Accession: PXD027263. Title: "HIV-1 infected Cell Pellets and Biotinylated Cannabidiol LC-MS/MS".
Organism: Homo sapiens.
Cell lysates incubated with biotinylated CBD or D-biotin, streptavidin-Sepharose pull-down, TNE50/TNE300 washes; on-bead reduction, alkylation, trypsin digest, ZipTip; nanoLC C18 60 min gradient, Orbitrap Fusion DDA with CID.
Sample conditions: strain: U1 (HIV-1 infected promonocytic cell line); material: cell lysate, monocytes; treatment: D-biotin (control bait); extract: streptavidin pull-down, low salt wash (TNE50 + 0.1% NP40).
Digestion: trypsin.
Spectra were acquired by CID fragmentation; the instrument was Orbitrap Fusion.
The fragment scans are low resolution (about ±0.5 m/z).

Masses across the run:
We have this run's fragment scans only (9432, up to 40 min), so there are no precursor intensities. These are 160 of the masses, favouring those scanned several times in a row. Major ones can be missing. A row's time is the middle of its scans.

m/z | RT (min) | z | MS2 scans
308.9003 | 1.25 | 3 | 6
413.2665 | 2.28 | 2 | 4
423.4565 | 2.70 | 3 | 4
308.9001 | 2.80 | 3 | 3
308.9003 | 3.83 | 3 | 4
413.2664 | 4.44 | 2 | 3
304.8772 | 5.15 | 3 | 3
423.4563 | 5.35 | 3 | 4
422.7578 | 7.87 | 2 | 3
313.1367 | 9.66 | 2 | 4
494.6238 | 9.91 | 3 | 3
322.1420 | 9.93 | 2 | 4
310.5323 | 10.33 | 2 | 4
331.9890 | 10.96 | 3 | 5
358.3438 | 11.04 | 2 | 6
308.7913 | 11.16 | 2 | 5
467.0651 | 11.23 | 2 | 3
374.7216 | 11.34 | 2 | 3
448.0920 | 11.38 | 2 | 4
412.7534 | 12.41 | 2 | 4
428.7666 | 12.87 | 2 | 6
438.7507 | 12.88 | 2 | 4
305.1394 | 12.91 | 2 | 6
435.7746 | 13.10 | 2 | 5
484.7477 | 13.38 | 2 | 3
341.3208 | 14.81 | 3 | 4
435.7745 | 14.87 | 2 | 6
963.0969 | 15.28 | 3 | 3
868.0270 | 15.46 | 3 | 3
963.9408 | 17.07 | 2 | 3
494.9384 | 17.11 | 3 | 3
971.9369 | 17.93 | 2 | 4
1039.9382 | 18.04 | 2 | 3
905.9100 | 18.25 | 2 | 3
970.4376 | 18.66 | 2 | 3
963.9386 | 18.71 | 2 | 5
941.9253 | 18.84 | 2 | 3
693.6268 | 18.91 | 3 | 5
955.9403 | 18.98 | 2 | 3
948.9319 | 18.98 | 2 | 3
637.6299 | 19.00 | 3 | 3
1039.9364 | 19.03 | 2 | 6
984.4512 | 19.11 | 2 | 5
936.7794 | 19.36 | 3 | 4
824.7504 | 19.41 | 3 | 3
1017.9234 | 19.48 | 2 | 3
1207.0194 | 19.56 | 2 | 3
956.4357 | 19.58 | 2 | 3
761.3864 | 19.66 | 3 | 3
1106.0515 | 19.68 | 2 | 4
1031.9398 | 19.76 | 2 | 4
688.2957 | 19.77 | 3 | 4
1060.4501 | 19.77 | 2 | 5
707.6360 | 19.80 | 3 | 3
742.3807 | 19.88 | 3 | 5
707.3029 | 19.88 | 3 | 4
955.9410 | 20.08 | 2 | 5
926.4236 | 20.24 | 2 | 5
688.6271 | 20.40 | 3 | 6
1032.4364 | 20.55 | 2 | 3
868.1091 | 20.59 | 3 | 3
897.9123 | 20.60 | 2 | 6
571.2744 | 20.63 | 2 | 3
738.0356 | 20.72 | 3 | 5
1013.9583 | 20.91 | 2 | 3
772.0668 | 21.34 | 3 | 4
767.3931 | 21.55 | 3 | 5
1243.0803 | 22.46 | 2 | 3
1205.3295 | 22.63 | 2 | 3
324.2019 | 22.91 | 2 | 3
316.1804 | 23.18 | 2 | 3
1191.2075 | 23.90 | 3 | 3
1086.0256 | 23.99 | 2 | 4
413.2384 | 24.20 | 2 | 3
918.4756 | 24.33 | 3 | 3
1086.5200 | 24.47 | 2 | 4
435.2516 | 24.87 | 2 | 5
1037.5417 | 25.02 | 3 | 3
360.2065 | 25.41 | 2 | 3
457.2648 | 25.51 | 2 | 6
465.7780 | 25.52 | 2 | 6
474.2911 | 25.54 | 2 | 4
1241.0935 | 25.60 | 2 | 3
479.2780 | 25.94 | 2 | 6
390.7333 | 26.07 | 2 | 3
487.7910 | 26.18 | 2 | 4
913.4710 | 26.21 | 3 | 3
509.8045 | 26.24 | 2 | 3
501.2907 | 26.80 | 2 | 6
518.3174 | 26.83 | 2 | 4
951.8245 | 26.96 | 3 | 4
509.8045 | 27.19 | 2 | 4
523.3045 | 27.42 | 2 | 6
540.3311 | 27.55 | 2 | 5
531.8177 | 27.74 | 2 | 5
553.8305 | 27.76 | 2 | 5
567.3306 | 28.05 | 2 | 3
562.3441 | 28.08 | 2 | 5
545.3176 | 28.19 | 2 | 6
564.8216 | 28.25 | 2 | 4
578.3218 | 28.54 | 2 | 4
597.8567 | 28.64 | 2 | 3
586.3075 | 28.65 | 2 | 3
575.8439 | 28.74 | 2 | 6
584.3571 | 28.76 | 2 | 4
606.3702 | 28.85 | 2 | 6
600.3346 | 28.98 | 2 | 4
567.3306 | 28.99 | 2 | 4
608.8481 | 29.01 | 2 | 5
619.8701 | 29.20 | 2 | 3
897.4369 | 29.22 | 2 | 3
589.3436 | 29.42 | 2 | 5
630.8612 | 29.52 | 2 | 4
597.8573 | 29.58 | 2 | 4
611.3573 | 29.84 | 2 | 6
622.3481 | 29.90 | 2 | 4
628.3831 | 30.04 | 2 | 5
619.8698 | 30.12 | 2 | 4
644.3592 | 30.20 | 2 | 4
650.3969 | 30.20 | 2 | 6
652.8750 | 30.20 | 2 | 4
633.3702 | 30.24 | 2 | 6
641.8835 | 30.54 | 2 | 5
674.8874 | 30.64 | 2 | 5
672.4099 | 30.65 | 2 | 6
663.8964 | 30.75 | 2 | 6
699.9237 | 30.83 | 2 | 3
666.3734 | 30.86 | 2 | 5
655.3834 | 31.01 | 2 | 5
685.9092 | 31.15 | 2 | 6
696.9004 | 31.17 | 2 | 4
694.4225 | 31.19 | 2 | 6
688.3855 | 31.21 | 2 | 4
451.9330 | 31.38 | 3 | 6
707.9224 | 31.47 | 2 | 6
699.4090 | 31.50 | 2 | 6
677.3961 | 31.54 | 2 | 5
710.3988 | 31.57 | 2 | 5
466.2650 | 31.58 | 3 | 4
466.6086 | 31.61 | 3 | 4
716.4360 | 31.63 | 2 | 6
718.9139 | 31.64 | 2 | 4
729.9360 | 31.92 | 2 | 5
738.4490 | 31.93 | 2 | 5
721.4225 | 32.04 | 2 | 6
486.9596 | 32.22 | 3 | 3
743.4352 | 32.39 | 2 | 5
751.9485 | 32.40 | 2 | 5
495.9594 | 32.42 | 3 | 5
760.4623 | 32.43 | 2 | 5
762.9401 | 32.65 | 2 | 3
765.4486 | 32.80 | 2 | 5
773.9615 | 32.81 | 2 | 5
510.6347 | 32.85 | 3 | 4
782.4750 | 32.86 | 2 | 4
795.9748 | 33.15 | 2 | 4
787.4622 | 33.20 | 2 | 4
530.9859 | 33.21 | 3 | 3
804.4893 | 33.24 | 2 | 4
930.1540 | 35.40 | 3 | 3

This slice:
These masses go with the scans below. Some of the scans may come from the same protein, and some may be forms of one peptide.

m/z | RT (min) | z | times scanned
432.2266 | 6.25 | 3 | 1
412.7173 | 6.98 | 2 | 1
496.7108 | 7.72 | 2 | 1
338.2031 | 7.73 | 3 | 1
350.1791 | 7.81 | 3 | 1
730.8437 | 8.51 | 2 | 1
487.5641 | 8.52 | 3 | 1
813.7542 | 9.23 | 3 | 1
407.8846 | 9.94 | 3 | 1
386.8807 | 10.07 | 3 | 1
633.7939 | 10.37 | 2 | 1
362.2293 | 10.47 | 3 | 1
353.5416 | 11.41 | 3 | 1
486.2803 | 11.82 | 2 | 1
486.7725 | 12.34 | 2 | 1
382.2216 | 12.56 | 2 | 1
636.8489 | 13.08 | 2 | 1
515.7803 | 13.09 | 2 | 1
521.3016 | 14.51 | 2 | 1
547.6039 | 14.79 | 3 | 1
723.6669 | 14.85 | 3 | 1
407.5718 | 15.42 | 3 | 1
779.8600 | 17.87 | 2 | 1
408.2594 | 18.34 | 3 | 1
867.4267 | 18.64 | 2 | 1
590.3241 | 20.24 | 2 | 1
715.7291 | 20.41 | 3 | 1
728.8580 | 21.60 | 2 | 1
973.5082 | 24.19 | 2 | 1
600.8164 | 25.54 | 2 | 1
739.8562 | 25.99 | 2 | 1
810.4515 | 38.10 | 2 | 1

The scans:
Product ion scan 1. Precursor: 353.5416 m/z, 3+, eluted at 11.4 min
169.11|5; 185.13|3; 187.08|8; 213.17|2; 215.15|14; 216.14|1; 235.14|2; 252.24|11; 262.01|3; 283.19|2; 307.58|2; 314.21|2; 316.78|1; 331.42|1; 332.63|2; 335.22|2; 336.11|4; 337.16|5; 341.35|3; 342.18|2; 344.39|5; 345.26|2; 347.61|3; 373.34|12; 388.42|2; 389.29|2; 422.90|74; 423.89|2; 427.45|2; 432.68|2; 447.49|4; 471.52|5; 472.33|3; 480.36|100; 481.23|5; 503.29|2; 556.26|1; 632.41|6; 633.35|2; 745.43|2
Fragment annotation: 503.29 y4; 252.24 y4 2+; 632.41 y5; 745.43 y6; 373.34 y6 2+; 422.90 y7 2+; 480.36 y8 2+; 215.15 b2; 187.08 a2; 633.35 y5 iso1
Candidates, best first:
* VDVIEDKLK, probability 0.99
Source protein: L-lactate dehydrogenase A chain (LDHA, P00338) (or a close relative)

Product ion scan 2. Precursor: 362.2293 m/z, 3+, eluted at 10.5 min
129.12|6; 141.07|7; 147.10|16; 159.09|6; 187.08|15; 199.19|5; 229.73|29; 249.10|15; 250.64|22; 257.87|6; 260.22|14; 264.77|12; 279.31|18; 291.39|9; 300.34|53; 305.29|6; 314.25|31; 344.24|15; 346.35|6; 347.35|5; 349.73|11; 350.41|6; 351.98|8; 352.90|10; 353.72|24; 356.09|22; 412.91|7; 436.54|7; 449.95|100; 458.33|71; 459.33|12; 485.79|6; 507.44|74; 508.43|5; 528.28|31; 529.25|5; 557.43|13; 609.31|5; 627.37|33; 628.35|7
Fragment annotation: 147.10 y1; 260.22 y2; 458.33 y4; 229.73 y4 2+; 557.43 y5; 279.31 y5 2+; 449.95 y9 2+; 300.34 y9 3+; 507.44 y10 2+; 187.08 b2; 528.28 b6; 264.77 b6 2+; 627.37 b7; 314.25 b7 2+; 129.12 y1-H2O; 609.31 b7-H2O; 305.29 b7-H2O 2+; 159.09 a2; 344.24 a4; 459.33 y4 iso1; 529.25 b6 iso1; 628.35 b7 iso1
Candidates, best first:
* ADGKGVVVVIK, probability 0.99
Source protein: Large ribosomal subunit protein eL28 (RPL28, P46779)

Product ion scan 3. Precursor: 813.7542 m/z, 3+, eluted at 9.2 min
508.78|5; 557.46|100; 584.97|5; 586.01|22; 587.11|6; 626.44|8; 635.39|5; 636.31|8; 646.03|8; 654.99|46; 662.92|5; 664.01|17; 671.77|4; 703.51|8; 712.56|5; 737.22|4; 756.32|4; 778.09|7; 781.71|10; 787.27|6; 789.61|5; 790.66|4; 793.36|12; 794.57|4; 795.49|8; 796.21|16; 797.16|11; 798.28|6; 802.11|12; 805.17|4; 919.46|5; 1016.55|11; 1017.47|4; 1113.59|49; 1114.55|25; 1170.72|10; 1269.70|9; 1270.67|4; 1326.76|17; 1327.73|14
Fragment annotation: 919.46 y9; 1016.55 y10; 508.78 y10 2+; 1113.59 y11; 557.46 y11 2+; 586.01 y12 2+; 636.31 y13 2+; 671.77 y14 2+; 584.97 b13 2+; 1269.70 b14; 635.39 b14 2+; 1326.76 b15; 664.01 b15 2+; 712.56 b16 2+; 662.92 y14-H2O 2+; 626.44 b14-H2O 2+; 654.99 b15-H2O 2+; 703.51 b16-H2O 2+; 1170.72 y25 2+ or y12; 1017.47 y10 iso1; 1114.55 y11 iso1; 1270.67 b14 iso1; 1327.73 b15 iso1
Candidates, best first:
* VLGQSSSKPAAAATGPPPGNTSSTQK, probability 0.90
Source protein: Activity-dependent neuroprotector homeobox protein (ADNP, Q9H2P0)

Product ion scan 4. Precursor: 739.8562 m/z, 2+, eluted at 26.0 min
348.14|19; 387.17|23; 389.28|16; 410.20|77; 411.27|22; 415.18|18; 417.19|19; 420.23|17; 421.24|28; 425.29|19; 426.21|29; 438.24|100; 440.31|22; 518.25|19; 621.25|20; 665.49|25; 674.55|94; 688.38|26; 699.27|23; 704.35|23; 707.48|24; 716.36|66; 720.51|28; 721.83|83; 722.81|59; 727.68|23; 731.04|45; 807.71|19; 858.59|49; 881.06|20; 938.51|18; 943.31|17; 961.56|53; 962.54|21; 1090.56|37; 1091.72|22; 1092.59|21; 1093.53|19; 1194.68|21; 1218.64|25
Fragment annotation: 389.28 y3; 518.25 y4; 688.38 y6; 858.59 y8; 1092.59 y10; 387.17 b4; 621.25 b6; 961.56 b10; 1090.56 b11; 1218.64 b12; 716.36 b7-H2O; 731.04 prec-H2O 2+; 962.54 b10 iso1; 1091.72 b11 iso1
Candidates, best first:
* ASLDSM[Oxidation]LGGLEQEL, probability 0.90
Source protein: Leupaxin (LPXN, O60711)

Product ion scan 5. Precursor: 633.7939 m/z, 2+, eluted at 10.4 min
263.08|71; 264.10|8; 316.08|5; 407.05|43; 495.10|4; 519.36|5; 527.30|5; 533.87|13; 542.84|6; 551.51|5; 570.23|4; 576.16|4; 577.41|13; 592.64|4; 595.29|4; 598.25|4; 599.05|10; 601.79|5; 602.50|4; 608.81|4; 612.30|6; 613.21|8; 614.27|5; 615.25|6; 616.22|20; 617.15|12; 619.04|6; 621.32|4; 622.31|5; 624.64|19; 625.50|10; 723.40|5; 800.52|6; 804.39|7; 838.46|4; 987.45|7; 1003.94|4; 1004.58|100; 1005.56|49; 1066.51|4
Fragment annotation: 263.08 y2; 595.29 y5; 723.40 y6; 838.46 y7; 1066.51 y10; 533.87 y10 2+; 800.52 b8; 1004.58 b10; 527.30 b6-NH3; 987.45 b10-NH3; 577.41 y11 2+ or y5-H2O; 624.64 prec-H2O 2+; 1005.56 b10 iso1
Candidates, best first:
* ISGGNDKQGFPM[Oxidation], probability 0.99
Source protein: Small ribosomal subunit protein eS6 (RPS6, P62753)

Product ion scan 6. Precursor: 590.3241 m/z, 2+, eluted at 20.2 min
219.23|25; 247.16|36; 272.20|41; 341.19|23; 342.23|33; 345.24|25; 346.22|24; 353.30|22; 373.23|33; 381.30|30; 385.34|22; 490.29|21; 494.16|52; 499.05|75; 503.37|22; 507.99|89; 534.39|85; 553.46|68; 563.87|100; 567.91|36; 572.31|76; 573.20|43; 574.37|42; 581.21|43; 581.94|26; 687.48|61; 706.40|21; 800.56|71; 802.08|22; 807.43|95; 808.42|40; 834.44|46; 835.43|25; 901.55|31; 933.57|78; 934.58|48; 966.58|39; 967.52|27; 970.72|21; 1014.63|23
Fragment annotation: 706.40 y6; 834.44 y7; 933.57 y8; 247.16 b2; 901.55 b8; 1014.63 b9; 507.99 b9 2+; 219.23 a2; 581.21 prec-H2O 2+; 835.43 y7 iso1; 934.58 y8 iso1
Candidates, best first:
* VFVKNPESLF, probability 0.99
Source protein: Unconventional myosin-If (MYO1F, O00160)

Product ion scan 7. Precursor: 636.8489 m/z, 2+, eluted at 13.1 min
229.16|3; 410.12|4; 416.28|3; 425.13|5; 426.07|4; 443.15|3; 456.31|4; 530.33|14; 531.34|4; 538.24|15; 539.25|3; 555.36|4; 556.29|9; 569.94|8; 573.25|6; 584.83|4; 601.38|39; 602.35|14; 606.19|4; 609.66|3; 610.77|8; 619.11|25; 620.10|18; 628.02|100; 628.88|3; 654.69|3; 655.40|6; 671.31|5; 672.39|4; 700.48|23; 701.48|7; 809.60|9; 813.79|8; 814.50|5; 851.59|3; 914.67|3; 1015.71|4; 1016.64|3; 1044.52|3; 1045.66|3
Fragment annotation: 416.28 y3; 530.33 y4; 601.38 y5; 700.48 y6; 914.67 y8; 1015.71 y9; 573.25 b5; 672.39 b6; 443.15 b4-NH3; 555.36 b5-H2O; 556.29 b5-NH3; 655.40 b6-NH3; 628.02 prec-H2O 2+; 531.34 y4 iso1; 602.35 y5 iso1; 701.48 y6 iso1; 1016.64 y9 iso1
Candidates, best first:
* QETTLVANQLR, probability 0.99
Source protein: Lysosomal alpha-mannosidase (MAN2B1, O00754)

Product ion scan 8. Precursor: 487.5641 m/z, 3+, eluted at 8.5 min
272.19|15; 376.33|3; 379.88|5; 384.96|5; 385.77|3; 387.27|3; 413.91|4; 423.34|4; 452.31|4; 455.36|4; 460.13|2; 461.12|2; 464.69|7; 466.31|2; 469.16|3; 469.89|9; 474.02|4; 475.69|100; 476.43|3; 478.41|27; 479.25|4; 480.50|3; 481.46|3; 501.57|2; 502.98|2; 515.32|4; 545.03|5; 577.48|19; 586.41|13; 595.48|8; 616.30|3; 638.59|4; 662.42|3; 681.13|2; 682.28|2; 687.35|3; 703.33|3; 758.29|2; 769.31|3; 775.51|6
Fragment annotation: 272.19 y2; 387.27 y3; 515.32 y4; 616.30 y5; 703.33 y6; 452.31 y8 2+; 662.42 y12 2+; 687.35 b6; 758.29 b7; 423.34 b8 2+; 595.48 b11 2+; 586.41 b11-H2O 2+
Candidates, best first:
* HFTTAEASTQDPR, probability 0.99
Source protein: Branched-chain alpha-ketoacid dehydrogenase kinase (BCKDK, O14874)

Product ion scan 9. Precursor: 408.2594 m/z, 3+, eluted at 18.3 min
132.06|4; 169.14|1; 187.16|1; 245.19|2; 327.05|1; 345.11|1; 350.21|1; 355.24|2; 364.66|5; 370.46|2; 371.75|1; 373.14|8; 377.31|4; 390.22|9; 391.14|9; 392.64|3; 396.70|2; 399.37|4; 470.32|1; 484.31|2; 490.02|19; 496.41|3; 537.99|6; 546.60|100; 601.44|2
Fragment annotation: 132.06 y1; 245.19 y2; 373.14 y3; 470.32 y4; 370.46 y6 2+; 484.31 b4; 377.31 b6 2+; 490.02 b8 2+; 546.60 b9 2+; 355.24 y3-H2O
Candidates, best first:
* LRVDIRPQLL, probability 0.99
Source protein: Heterochromatin protein 1-binding protein 3 (HP1BP3, Q5SSJ5)

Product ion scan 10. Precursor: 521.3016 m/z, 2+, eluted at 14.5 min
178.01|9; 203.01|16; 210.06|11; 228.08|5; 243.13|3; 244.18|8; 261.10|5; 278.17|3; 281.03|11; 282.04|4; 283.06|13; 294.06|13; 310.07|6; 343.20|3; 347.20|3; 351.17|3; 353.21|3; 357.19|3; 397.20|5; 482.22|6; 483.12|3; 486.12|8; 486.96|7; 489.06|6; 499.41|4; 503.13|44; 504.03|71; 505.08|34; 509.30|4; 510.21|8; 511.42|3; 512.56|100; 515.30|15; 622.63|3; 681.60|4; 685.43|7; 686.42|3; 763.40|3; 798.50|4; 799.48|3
Fragment annotation: 343.20 y3; 515.30 y5; 685.43 y7; 357.19 b3; 397.20 b4-NH3; 509.30 b5-H2O; 510.21 b5-NH3; 512.56 prec-H2O 2+; 686.42 y7 iso1
Candidates, best first:
* QDLGIATVPK, probability 0.99
Source protein: Leupaxin (LPXN, O60711)

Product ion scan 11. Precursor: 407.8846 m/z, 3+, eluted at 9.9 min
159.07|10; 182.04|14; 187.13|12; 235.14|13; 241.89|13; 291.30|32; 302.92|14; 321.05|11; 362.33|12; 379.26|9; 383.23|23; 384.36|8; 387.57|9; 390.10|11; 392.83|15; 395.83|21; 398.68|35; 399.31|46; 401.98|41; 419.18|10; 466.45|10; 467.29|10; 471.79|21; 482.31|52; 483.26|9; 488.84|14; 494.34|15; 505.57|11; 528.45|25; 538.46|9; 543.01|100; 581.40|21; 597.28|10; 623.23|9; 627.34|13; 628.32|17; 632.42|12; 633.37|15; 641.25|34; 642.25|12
Fragment annotation: 383.23 y3; 482.31 y4; 581.40 y5; 291.30 y5 2+; 494.34 y9 2+; 543.01 y10 2+; 235.14 b2; 379.26 b4; 641.25 b6; 321.05 b6 2+; 488.84 b9 2+; 538.46 b10 2+; 623.23 b6-H2O; 401.98 prec-H2O 3+; 384.36 y3 iso1; 483.26 y4 iso1; 642.25 b6 iso1
Candidates, best first:
* HPGSFDVVHVK, probability 0.99
Source protein: Small ribosomal subunit protein eS4, X isoform (RPS4X, P62701) (or a close relative)

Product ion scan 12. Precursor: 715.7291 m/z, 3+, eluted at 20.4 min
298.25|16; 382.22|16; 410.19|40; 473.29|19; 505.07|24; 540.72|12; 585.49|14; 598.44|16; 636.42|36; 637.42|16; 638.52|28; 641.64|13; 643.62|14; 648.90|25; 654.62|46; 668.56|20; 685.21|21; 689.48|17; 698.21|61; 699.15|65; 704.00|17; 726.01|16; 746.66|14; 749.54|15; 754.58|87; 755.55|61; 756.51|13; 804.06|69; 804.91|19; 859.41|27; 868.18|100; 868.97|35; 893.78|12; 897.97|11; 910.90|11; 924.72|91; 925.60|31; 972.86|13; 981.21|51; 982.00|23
Fragment annotation: 473.29 y4; 636.42 y5; 749.54 y6; 726.01 y12 2+; 754.58 y13 2+; 804.06 y14 2+; 868.18 y15 2+; 924.72 y16 2+; 981.21 y17 2+; 654.62 y17 3+; 298.25 b3; 638.52 b6; 540.72 b10 2+; 598.44 b11 2+; 699.15 b13 2+; 893.78 b16 2+; 746.66 b14-H2O 2+; 637.42 y5 iso1
Candidates, best first:
* LAILQVGNRDDSNLYINVK, probability 0.99
Source protein: C-1-tetrahydrofolate synthase, cytoplasmic (MTHFD1, P11586)

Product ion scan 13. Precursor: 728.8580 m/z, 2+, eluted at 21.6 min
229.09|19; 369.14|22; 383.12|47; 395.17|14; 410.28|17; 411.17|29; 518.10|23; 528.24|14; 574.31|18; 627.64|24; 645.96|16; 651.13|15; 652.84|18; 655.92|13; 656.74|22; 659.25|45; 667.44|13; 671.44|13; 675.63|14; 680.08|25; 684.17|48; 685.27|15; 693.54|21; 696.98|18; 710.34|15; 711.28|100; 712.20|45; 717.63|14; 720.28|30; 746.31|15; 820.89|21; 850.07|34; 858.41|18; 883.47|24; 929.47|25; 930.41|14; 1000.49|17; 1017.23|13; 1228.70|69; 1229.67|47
Fragment annotation: 229.09 y2; 574.31 y5; 711.28 y6; 858.41 y7; 929.47 y8; 1000.49 y9; 651.13 y11 2+; 528.24 b5; 746.31 b7; 883.47 b8; 1228.70 b11; 720.28 prec-H2O 2+; 712.20 y6 iso1; 930.41 y8 iso1; 1229.67 b11 iso1
Candidates, best first:
* GVNWAAFHPTM[Oxidation]PL, probability 0.99
Source protein: Coatomer subunit alpha (COPA, P53621)

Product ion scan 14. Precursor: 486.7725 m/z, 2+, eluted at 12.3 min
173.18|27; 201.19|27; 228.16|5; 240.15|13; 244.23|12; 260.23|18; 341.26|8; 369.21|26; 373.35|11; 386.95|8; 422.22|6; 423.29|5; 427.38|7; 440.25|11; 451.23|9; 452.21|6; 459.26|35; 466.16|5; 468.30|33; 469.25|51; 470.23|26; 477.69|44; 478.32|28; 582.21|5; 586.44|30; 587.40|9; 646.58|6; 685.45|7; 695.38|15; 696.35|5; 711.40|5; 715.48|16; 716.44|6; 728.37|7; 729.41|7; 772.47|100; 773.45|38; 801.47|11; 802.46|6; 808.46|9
Fragment annotation: 244.23 y2; 586.44 y6; 685.45 y7; 772.47 y8; 386.95 y8 2+; 201.19 b2; 729.41 b8; 369.21 b4-H2O; 711.40 b8-H2O; 808.46 b9-H2O; 173.18 a2; 260.23 a3; 477.69 prec-H2O 2+; 587.40 y6 iso1; 773.45 y8 iso1
Candidates, best first:
* TVSVGDGLPK, probability 0.75
Source protein: Unconventional myosin-If (MYO1F, O00160), if the peptide is right

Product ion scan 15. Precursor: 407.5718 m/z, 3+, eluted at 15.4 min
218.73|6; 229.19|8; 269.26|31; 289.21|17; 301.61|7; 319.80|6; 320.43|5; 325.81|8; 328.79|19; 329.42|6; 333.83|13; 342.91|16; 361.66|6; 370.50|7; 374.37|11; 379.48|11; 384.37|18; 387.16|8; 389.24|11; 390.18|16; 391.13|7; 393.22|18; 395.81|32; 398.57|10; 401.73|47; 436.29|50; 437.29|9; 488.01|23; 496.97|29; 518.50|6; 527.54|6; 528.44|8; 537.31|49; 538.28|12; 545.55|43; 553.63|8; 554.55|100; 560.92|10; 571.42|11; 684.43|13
Fragment annotation: 289.21 y2; 436.29 y3; 218.73 y3 2+; 537.31 y4; 269.26 y4 2+; 325.81 y5 2+; 496.97 y8 2+; 554.55 y9 2+; 229.19 b2; 571.42 b5; 684.43 b6; 342.91 b6 2+; 393.22 b7 2+; 488.01 y8-H2O 2+; 333.83 b6-H2O 2+; 384.37 b7-H2O 2+; 401.73 prec-H2O 3+; 437.29 y3 iso1; 538.28 y4 iso1
Candidates, best first:
* IDKLTLTFNR, probability 0.99
Source protein: ATP synthase F(1) complex subunit gamma, mitochondrial (ATP5F1C, P36542)

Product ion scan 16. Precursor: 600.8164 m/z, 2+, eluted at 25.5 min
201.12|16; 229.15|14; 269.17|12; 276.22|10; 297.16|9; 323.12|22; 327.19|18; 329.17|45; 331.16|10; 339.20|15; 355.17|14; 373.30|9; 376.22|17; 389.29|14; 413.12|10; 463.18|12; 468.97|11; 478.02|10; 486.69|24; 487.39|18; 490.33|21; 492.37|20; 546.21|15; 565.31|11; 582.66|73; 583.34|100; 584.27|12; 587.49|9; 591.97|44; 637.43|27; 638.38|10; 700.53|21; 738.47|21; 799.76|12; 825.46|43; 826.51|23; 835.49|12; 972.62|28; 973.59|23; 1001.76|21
Fragment annotation: 276.22 y2; 389.29 y3; 490.33 y4; 637.43 y5; 738.47 y6; 825.46 y7; 972.62 y8; 229.15 b2; 376.22 b3; 463.18 b4; 546.21 b5-H2O; 201.12 a2; 591.97 prec-H2O 2+; 638.38 y5 iso1; 826.51 y7 iso1
Candidates, best first:
* DLFSTFTITR, probability 0.99
Source protein: Lysosomal alpha-mannosidase (MAN2B1, O00754)

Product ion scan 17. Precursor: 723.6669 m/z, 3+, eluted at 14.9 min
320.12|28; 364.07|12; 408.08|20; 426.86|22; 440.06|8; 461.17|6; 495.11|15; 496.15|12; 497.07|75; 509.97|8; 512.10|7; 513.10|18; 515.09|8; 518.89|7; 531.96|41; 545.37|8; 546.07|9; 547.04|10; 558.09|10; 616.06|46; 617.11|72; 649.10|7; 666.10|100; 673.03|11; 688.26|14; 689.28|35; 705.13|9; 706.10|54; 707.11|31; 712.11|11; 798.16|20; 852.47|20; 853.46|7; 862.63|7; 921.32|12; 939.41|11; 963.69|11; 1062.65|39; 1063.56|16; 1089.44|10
Fragment annotation: 852.47 y7; 426.86 y7 2+; 1062.65 y9; 531.96 y9 2+; 616.06 y11 2+; 673.03 y12 2+; 798.16 y14 2+; 862.63 y15 2+; 963.69 y17 2+; 939.41 b8; 518.89 b9 2+; 921.32 b8-H2O; 509.97 b9-H2O 2+; 1089.44 b10-H2O; 545.37 b10-H2O 2+; 853.46 y7 iso1; 1063.56 y9 iso1
Candidates, best first:
* QDSDEYSNPAPLPLDQHSR, probability 0.90
Source protein: Leupaxin (LPXN, O60711)

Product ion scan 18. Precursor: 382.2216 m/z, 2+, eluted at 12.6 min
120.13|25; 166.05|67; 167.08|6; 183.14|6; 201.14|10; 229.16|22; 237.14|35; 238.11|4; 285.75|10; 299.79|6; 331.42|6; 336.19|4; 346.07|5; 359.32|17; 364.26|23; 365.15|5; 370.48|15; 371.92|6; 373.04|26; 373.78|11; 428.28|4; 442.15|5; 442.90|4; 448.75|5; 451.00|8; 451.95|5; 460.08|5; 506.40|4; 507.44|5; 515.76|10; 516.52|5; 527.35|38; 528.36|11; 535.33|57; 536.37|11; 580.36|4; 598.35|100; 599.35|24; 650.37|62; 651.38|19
Fragment annotation: 166.05 y1; 237.14 y2; 336.19 y3; 535.33 y5; 650.37 y6; 229.16 b2; 428.28 b4; 527.35 b5; 598.35 b6; 580.36 b6-H2O; 201.14 a2; 373.04 prec-H2O 2+; 120.13 immonium F; 528.36 b5 iso1; 536.37 y5 iso1; 599.35 b6 iso1; 651.38 y6 iso1
Candidates, best first:
* IDKAVAF, probability 0.98
Source protein: Cytochrome b-c1 complex subunit 2, mitochondrial (UQCRC2, P22695)

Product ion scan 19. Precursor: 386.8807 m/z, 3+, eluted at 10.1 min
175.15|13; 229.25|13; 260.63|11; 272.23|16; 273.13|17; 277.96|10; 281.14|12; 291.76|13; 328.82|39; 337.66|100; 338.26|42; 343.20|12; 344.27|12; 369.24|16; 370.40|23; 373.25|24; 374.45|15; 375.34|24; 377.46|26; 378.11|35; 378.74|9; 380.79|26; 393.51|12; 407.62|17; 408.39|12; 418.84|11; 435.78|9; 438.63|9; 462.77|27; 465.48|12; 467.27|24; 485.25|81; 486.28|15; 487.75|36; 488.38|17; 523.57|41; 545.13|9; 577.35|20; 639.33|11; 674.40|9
Fragment annotation: 175.15 y1; 272.23 y2; 373.25 y3; 260.63 y4 2+; 577.35 y5; 674.40 y6; 337.66 y6 2+; 485.25 b4; 291.76 b5 2+; 639.33 b6; 369.24 b3-NH3; 467.27 b4-H2O; 486.28 b4 iso1
Candidates, best first:
* KEQVPGFTPR, probability 0.99
Source protein: C-1-tetrahydrofolate synthase, cytoplasmic (MTHFD1, P11586)

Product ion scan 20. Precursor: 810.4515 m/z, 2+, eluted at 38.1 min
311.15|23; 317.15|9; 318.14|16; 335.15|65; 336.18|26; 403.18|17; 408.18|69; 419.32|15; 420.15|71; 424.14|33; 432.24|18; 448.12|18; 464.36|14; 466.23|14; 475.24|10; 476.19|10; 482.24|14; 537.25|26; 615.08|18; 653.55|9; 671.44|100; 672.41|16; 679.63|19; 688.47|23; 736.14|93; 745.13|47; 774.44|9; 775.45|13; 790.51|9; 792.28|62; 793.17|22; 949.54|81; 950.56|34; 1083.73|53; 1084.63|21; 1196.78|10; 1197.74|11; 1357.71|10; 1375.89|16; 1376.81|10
Fragment annotation: 671.44 y6; 1083.73 y10; 1196.78 y11; 311.15 b2; 424.14 b3; 537.25 b4; 949.54 b8; 1375.89 b12; 653.55 y6-H2O; 1357.71 b12-H2O; 672.41 y6 iso1; 950.56 b8 iso1; 1084.63 y10 iso1; 1376.81 b12 iso1
Candidates, best first:
* YFILPDSLPLDTLL, probability 0.90
Source protein: Small nuclear ribonucleoprotein Sm D1 (SNRPD1, P62314)

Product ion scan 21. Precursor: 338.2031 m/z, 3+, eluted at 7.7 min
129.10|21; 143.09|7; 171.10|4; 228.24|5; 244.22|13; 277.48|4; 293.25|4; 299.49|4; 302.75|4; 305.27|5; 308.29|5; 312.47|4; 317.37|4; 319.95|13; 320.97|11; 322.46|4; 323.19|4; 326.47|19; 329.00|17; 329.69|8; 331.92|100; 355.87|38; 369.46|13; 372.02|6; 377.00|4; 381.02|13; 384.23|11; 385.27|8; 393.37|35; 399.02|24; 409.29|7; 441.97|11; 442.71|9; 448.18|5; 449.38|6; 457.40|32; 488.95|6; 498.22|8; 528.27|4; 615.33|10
Fragment annotation: 244.22 y2; 381.02 y3; 528.27 y4; 615.33 y5; 393.37 y7 2+; 457.40 y8 2+; 228.24 b2; 129.10 y1-H2O; 355.87 y6-H2O 2+; 384.23 y7-H2O 2+
Candidates, best first:
* VKGLSFHPK, probability 0.99
Source protein: Coatomer subunit alpha (COPA, P53621)

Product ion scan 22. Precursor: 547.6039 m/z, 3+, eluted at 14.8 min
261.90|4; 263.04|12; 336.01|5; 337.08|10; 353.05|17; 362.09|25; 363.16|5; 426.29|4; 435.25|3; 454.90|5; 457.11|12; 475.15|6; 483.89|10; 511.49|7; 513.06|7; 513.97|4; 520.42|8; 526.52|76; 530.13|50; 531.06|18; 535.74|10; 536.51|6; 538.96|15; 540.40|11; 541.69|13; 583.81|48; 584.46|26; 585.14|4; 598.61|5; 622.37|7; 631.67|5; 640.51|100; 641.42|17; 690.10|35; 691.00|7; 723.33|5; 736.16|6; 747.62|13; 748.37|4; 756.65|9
Fragment annotation: 622.37 y5; 723.33 y6; 426.29 y7 2+; 483.89 y8 2+; 540.40 y9 2+; 583.81 y10 2+; 640.51 y11 2+; 690.10 y12 2+; 747.62 y13 2+; 263.04 b2; 362.09 b3; 475.15 b4; 538.96 b10 2+; 457.11 b4-H2O; 541.69 prec-H2O 3+; 363.16 b3 iso1
Candidates, best first:
* M[Oxidation]DVISIDKTGENFR, probability 0.99
Source protein: Small ribosomal subunit protein eS4, X isoform (RPS4X, P62701)

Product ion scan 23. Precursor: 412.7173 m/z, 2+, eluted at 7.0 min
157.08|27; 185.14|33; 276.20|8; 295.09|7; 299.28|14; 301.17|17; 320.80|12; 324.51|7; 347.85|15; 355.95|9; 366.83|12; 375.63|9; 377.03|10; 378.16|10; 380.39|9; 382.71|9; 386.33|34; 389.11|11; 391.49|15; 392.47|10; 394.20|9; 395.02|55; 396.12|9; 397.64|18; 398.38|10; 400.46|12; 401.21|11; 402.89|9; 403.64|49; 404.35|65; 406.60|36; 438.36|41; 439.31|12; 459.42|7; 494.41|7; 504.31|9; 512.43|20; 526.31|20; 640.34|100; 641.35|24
Fragment annotation: 276.20 y2; 439.31 y3; 526.31 y4; 640.34 y5; 320.80 y5 2+; 185.14 b2; 299.28 b3; 386.33 b4; 157.08 y1-H2O or a2; 403.64 prec-H2O 2+; 641.35 y5 iso1
Candidates, best first:
* AINSYTR, probability 0.98
Source protein: Acetyl-CoA acetyltransferase, mitochondrial (ACAT1, P24752)

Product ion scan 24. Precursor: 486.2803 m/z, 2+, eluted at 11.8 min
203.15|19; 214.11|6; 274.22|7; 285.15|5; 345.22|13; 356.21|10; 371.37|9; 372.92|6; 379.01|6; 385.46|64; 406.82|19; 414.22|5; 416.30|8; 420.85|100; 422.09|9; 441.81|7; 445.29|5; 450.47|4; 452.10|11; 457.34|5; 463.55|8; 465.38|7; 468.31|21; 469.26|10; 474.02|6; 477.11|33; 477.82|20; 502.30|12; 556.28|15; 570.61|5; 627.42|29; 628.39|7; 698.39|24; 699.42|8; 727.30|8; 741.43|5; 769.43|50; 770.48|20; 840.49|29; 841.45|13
Fragment annotation: 203.15 y2; 274.22 y3; 345.22 y4; 416.30 y5; 414.22 b4; 556.28 b6; 627.42 b7; 698.39 b8; 769.43 b9; 385.46 b9 2+; 840.49 b10; 420.85 b10 2+; 468.31 b5-NH3; 457.34 a5; 741.43 a9; 477.11 prec-H2O 2+; 628.39 b7 iso1; 699.42 b8 iso1; 770.48 b9 iso1; 841.45 b10 iso1
Candidates, best first:
* VDKAAAAAAAL, probability 0.99
Source protein: Large ribosomal subunit protein uL4 (RPL4, P36578)

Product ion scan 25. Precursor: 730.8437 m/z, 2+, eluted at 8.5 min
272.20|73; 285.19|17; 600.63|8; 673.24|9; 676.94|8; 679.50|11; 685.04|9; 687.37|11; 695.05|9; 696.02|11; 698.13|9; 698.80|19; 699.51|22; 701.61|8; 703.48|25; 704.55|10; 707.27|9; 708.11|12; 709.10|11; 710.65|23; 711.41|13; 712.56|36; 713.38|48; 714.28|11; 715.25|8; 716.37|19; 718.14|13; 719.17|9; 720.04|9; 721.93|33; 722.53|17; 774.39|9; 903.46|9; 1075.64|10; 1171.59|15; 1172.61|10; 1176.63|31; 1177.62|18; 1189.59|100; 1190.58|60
The same neutral mass as scan 8, at another charge and at about the same time. The peaks in common include that scan's b6, y2 and y6.
Fragment annotation: 272.20 y2; 703.48 y6; 774.39 y7; 903.46 y8; 1075.64 y10; 1176.63 y11; 285.19 b2; 687.37 b6; 1189.59 b11; 1171.59 b11-H2O; 721.93 prec-H2O 2+; 704.55 y6 iso1; 1172.61 b11-H2O iso1; 1177.62 y11 iso1; 1190.58 b11 iso1
Candidates, best first:
* HFTTAEASTQDPR, probability 0.99
Source protein: Branched-chain alpha-ketoacid dehydrogenase kinase (BCKDK, O14874)

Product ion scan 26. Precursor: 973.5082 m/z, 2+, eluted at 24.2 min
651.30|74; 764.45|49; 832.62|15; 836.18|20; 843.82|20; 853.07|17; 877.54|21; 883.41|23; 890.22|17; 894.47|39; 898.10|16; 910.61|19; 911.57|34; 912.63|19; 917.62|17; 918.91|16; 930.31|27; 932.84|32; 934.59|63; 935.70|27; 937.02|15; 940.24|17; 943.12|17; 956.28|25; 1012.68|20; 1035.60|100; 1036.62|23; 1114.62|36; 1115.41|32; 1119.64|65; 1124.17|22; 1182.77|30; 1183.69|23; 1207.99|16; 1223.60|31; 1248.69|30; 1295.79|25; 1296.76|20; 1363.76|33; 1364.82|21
Fragment annotation: 651.30 y6; 764.45 y7; 877.54 y8; 934.59 y9; 1035.60 y10; 1248.69 y12; 1363.76 y13; 853.07 y16 2+; 911.57 b8; 1012.68 b9; 1182.77 b11; 1295.79 b12; 894.47 b8-NH3; 912.63 b8 iso1; 935.70 y9 iso1; 1036.62 y10 iso1; 1183.69 b11 iso1; 1296.76 b12 iso1
Candidates, best first:
* LQVELDNVTGLLSQSDSK, probability 0.90
Source protein: Myosin-9 (MYH9, P35579)

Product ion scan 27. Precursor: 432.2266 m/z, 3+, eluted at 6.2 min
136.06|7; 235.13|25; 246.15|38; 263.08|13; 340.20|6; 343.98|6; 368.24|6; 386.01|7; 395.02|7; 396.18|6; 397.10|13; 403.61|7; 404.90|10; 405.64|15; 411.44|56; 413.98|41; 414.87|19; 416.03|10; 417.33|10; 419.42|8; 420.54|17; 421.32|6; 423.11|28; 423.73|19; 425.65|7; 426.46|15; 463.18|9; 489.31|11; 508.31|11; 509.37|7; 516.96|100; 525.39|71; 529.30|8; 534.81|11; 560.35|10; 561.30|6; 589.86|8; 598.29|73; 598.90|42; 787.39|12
Fragment annotation: 246.15 y2; 489.31 y4; 560.35 y5; 516.96 y9 2+; 598.29 y10 2+; 263.08 b2; 368.24 b6 2+; 403.61 b7 2+; 525.39 b9 2+; 235.13 a2; 426.46 prec-H2O 3+; 136.06 immonium Y
Candidates, best first:
* VYKTDQAQDVK, probability 0.99
Source protein: Signal recognition particle 9 kDa protein (SRP9, P49458)

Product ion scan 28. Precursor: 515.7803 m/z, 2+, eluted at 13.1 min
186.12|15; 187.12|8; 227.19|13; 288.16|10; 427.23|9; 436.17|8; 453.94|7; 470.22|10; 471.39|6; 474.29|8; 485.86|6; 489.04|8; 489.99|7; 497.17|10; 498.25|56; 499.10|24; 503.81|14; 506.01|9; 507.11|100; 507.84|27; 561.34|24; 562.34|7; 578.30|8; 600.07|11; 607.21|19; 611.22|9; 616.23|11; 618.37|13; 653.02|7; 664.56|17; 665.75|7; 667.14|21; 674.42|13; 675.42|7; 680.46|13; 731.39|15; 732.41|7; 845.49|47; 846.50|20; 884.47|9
Fragment annotation: 474.29 y4; 561.34 y5; 674.42 y6; 731.39 y7; 845.49 y8; 186.12 b2; 470.22 b5; 884.47 b9; 507.11 prec-H2O 2+; 562.34 y5 iso1; 675.42 y6 iso1; 732.41 y7 iso1; 846.50 y8 iso1
Candidates, best first:
* GQNGISDLVK, probability 0.99
Source protein: L-lactate dehydrogenase A chain (LDHA, P00338)

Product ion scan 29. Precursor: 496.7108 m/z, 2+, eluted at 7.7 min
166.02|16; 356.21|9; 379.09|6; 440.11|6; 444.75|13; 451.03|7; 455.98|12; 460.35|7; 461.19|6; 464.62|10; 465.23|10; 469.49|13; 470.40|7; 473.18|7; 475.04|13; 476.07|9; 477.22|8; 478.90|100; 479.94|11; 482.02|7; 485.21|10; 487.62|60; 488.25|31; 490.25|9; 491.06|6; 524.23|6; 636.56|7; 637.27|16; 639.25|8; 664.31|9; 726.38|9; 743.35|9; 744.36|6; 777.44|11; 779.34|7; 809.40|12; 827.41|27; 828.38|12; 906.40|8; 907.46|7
Fragment annotation: 166.02 y1; 637.27 y6; 356.21 b3; 524.23 b5; 639.25 b6; 726.38 b7; 827.41 b8; 809.40 b8-H2O; 487.62 prec-H2O 2+; 828.38 b8 iso1
Candidates, best first:
* FAHPADSTM[Oxidation], probability 0.99
Source protein: Muscleblind-like protein 1 (MBNL1, Q9NR56) (or a close relative)

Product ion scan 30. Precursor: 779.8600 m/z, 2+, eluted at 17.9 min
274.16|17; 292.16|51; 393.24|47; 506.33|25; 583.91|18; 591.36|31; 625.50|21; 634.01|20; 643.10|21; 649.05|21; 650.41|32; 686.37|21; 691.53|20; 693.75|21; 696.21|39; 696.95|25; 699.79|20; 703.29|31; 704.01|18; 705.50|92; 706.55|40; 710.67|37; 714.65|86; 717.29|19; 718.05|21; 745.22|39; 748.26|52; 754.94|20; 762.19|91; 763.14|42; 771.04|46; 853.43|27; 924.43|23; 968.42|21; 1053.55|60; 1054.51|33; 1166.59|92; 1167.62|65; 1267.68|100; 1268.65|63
Fragment annotation: 292.16 y2; 393.24 y3; 506.33 y4; 968.42 y8; 591.36 b5; 924.43 b8; 1053.55 b9; 1166.59 b10; 583.91 b10 2+; 1267.68 b11; 274.16 y2-H2O; 625.50 b11-H2O 2+; 853.43 y7 or b7; 771.04 prec-H2O 2+; 1054.51 b9 iso1; 1167.62 b10 iso1; 1268.65 b11 iso1
Candidates, best first:
* FSKVEDM[Oxidation]AELTC[Carbamidomethyl]L, probability 0.99
Source protein: Myosin-9 (MYH9, P35579) (or a close relative)

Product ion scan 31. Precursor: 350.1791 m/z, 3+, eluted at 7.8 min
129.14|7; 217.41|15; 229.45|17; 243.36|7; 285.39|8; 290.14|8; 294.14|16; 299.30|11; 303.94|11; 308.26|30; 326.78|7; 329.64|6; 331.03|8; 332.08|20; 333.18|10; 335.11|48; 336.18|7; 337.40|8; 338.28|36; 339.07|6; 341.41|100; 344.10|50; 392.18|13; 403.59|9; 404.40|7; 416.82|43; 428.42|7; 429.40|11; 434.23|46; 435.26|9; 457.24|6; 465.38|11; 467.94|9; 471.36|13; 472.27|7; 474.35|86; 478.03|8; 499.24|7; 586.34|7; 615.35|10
Fragment annotation: 335.11 y2; 434.23 y3; 416.82 y6 2+; 474.35 y7 2+; 615.35 b5; 308.26 b5 2+; 465.38 y7-H2O 2+; 299.30 b5-H2O 2+; 435.26 y3 iso1
Candidates, best first:
* TDRLEVC[Carbamidomethyl]R, probability 0.99
Source protein: Muscleblind-like protein 1 (MBNL1, Q9NR56)

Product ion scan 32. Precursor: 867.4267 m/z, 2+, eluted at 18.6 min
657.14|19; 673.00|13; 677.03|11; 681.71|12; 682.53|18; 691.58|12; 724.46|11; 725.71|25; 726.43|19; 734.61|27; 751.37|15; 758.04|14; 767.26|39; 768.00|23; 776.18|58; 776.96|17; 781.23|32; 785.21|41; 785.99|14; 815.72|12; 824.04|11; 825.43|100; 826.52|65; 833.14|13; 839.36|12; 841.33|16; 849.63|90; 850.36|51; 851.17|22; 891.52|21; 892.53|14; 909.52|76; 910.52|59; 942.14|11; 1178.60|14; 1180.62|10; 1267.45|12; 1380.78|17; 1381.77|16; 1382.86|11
Fragment annotation: 825.43 y8; 751.37 b7; 909.52 b9; 1180.62 b12; 1267.45 b13; 1380.78 b14; 785.21 b16 2+; 891.52 b9-H2O; 734.61 b15 2+ or b7-NH3; 826.52 y8 iso1; 892.53 b9-H2O iso1; 1381.77 b14 iso1
Candidates, best first:
* IFHAPNASAPSSSLSTF, probability 0.85
Source protein: Activity-dependent neuroprotector homeobox protein (ADNP, Q9H2P0)

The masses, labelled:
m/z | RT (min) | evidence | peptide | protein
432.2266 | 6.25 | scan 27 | VYKTDQAQDVK | SRP9
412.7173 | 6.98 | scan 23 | AINSYTR | ACAT1
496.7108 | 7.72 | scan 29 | FAHPADSTM[Oxidation] | MBNL1 (or a close relative)
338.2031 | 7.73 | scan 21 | VKGLSFHPK | COPA
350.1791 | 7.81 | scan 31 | TDRLEVC[Carbamidomethyl]R | MBNL1
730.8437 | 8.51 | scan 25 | HFTTAEASTQDPR | BCKDK
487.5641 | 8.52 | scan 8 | HFTTAEASTQDPR | BCKDK
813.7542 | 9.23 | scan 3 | VLGQSSSKPAAAATGPPPGNTSSTQK | ADNP
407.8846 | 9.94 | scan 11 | HPGSFDVVHVK | RPS4X (or a close relative)
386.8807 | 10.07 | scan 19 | KEQVPGFTPR | MTHFD1
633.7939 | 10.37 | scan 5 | ISGGNDKQGFPM[Oxidation] | RPS6
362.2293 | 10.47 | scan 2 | ADGKGVVVVIK | RPL28
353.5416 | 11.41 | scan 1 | VDVIEDKLK | LDHA (or a close relative)
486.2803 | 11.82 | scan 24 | VDKAAAAAAAL | RPL4
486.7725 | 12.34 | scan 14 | TVSVGDGLPK (uncertain) | MYO1F, if the peptide is right
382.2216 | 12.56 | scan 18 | IDKAVAF | UQCRC2
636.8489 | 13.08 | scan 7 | QETTLVANQLR | MAN2B1
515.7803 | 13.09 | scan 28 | GQNGISDLVK | LDHA
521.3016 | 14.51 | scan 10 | QDLGIATVPK | LPXN
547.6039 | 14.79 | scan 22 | M[Oxidation]DVISIDKTGENFR | RPS4X
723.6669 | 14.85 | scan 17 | QDSDEYSNPAPLPLDQHSR | LPXN
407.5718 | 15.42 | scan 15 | IDKLTLTFNR | ATP5F1C
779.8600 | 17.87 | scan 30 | FSKVEDM[Oxidation]AELTC[Carbamidomethyl]L | MYH9 (or a close relative)
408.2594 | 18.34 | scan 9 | LRVDIRPQLL | HP1BP3
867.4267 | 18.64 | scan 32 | IFHAPNASAPSSSLSTF | ADNP
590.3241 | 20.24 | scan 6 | VFVKNPESLF | MYO1F
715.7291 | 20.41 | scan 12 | LAILQVGNRDDSNLYINVK | MTHFD1
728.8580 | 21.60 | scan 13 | GVNWAAFHPTM[Oxidation]PL | COPA
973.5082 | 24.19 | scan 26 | LQVELDNVTGLLSQSDSK | MYH9
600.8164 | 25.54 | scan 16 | DLFSTFTITR | MAN2B1
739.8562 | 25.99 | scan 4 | ASLDSM[Oxidation]LGGLEQEL | LPXN
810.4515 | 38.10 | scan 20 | YFILPDSLPLDTLL | SNRPD1

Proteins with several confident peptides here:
- Scans 1 and 28: 2 peptides of L-lactate dehydrogenase A chain (LDHA, P00338). These scans cover residues 51-59 and 296-305 of its 332 residues. 1 of the peptides could also come from a close relative.
- Scans 3 and 32: 2 peptides of Activity-dependent neuroprotector homeobox protein (ADNP, Q9H2P0). These scans cover residues 127-143 and 420-445 of its 1102 residues.
- Scans 4, 10 and 17: 3 peptides of Leupaxin (LPXN, O60711). These scans cover residues 17-35 and 126-149 of its 386 residues.
- Scans 7 and 16: 2 peptides of Lysosomal alpha-mannosidase (MAN2B1, O00754). These scans cover residues 941-950 and 952-962 of its 1011 residues.
- Scans 11 and 22: 2 peptides of Small ribosomal subunit protein eS4, X isoform (RPS4X, P62701). These scans cover residues 87-100 and 201-211 of its 263 residues. 1 of the peptides could also come from a close relative.
- Scans 12 and 19: 2 peptides of C-1-tetrahydrofolate synthase, cytoplasmic (MTHFD1, P11586). These scans cover residues 28-56 of its 935 residues.
- Scans 13 and 21: 2 peptides of Coatomer subunit alpha (COPA, P53621). These scans cover residues 12-20 and 207-219 of its 1224 residues.
- Scans 26 and 30: 2 peptides of Myosin-9 (MYH9, P35579). These scans cover residues 80-92 and 1278-1295 of its 1960 residues. 1 of the peptides could also come from a close relative.
- Scans 29 and 31: 2 peptides of Muscleblind-like protein 1 (MBNL1, Q9NR56). These scans cover residues 179-186 and 202-210 of its 388 residues. 1 of the peptides could also come from a close relative.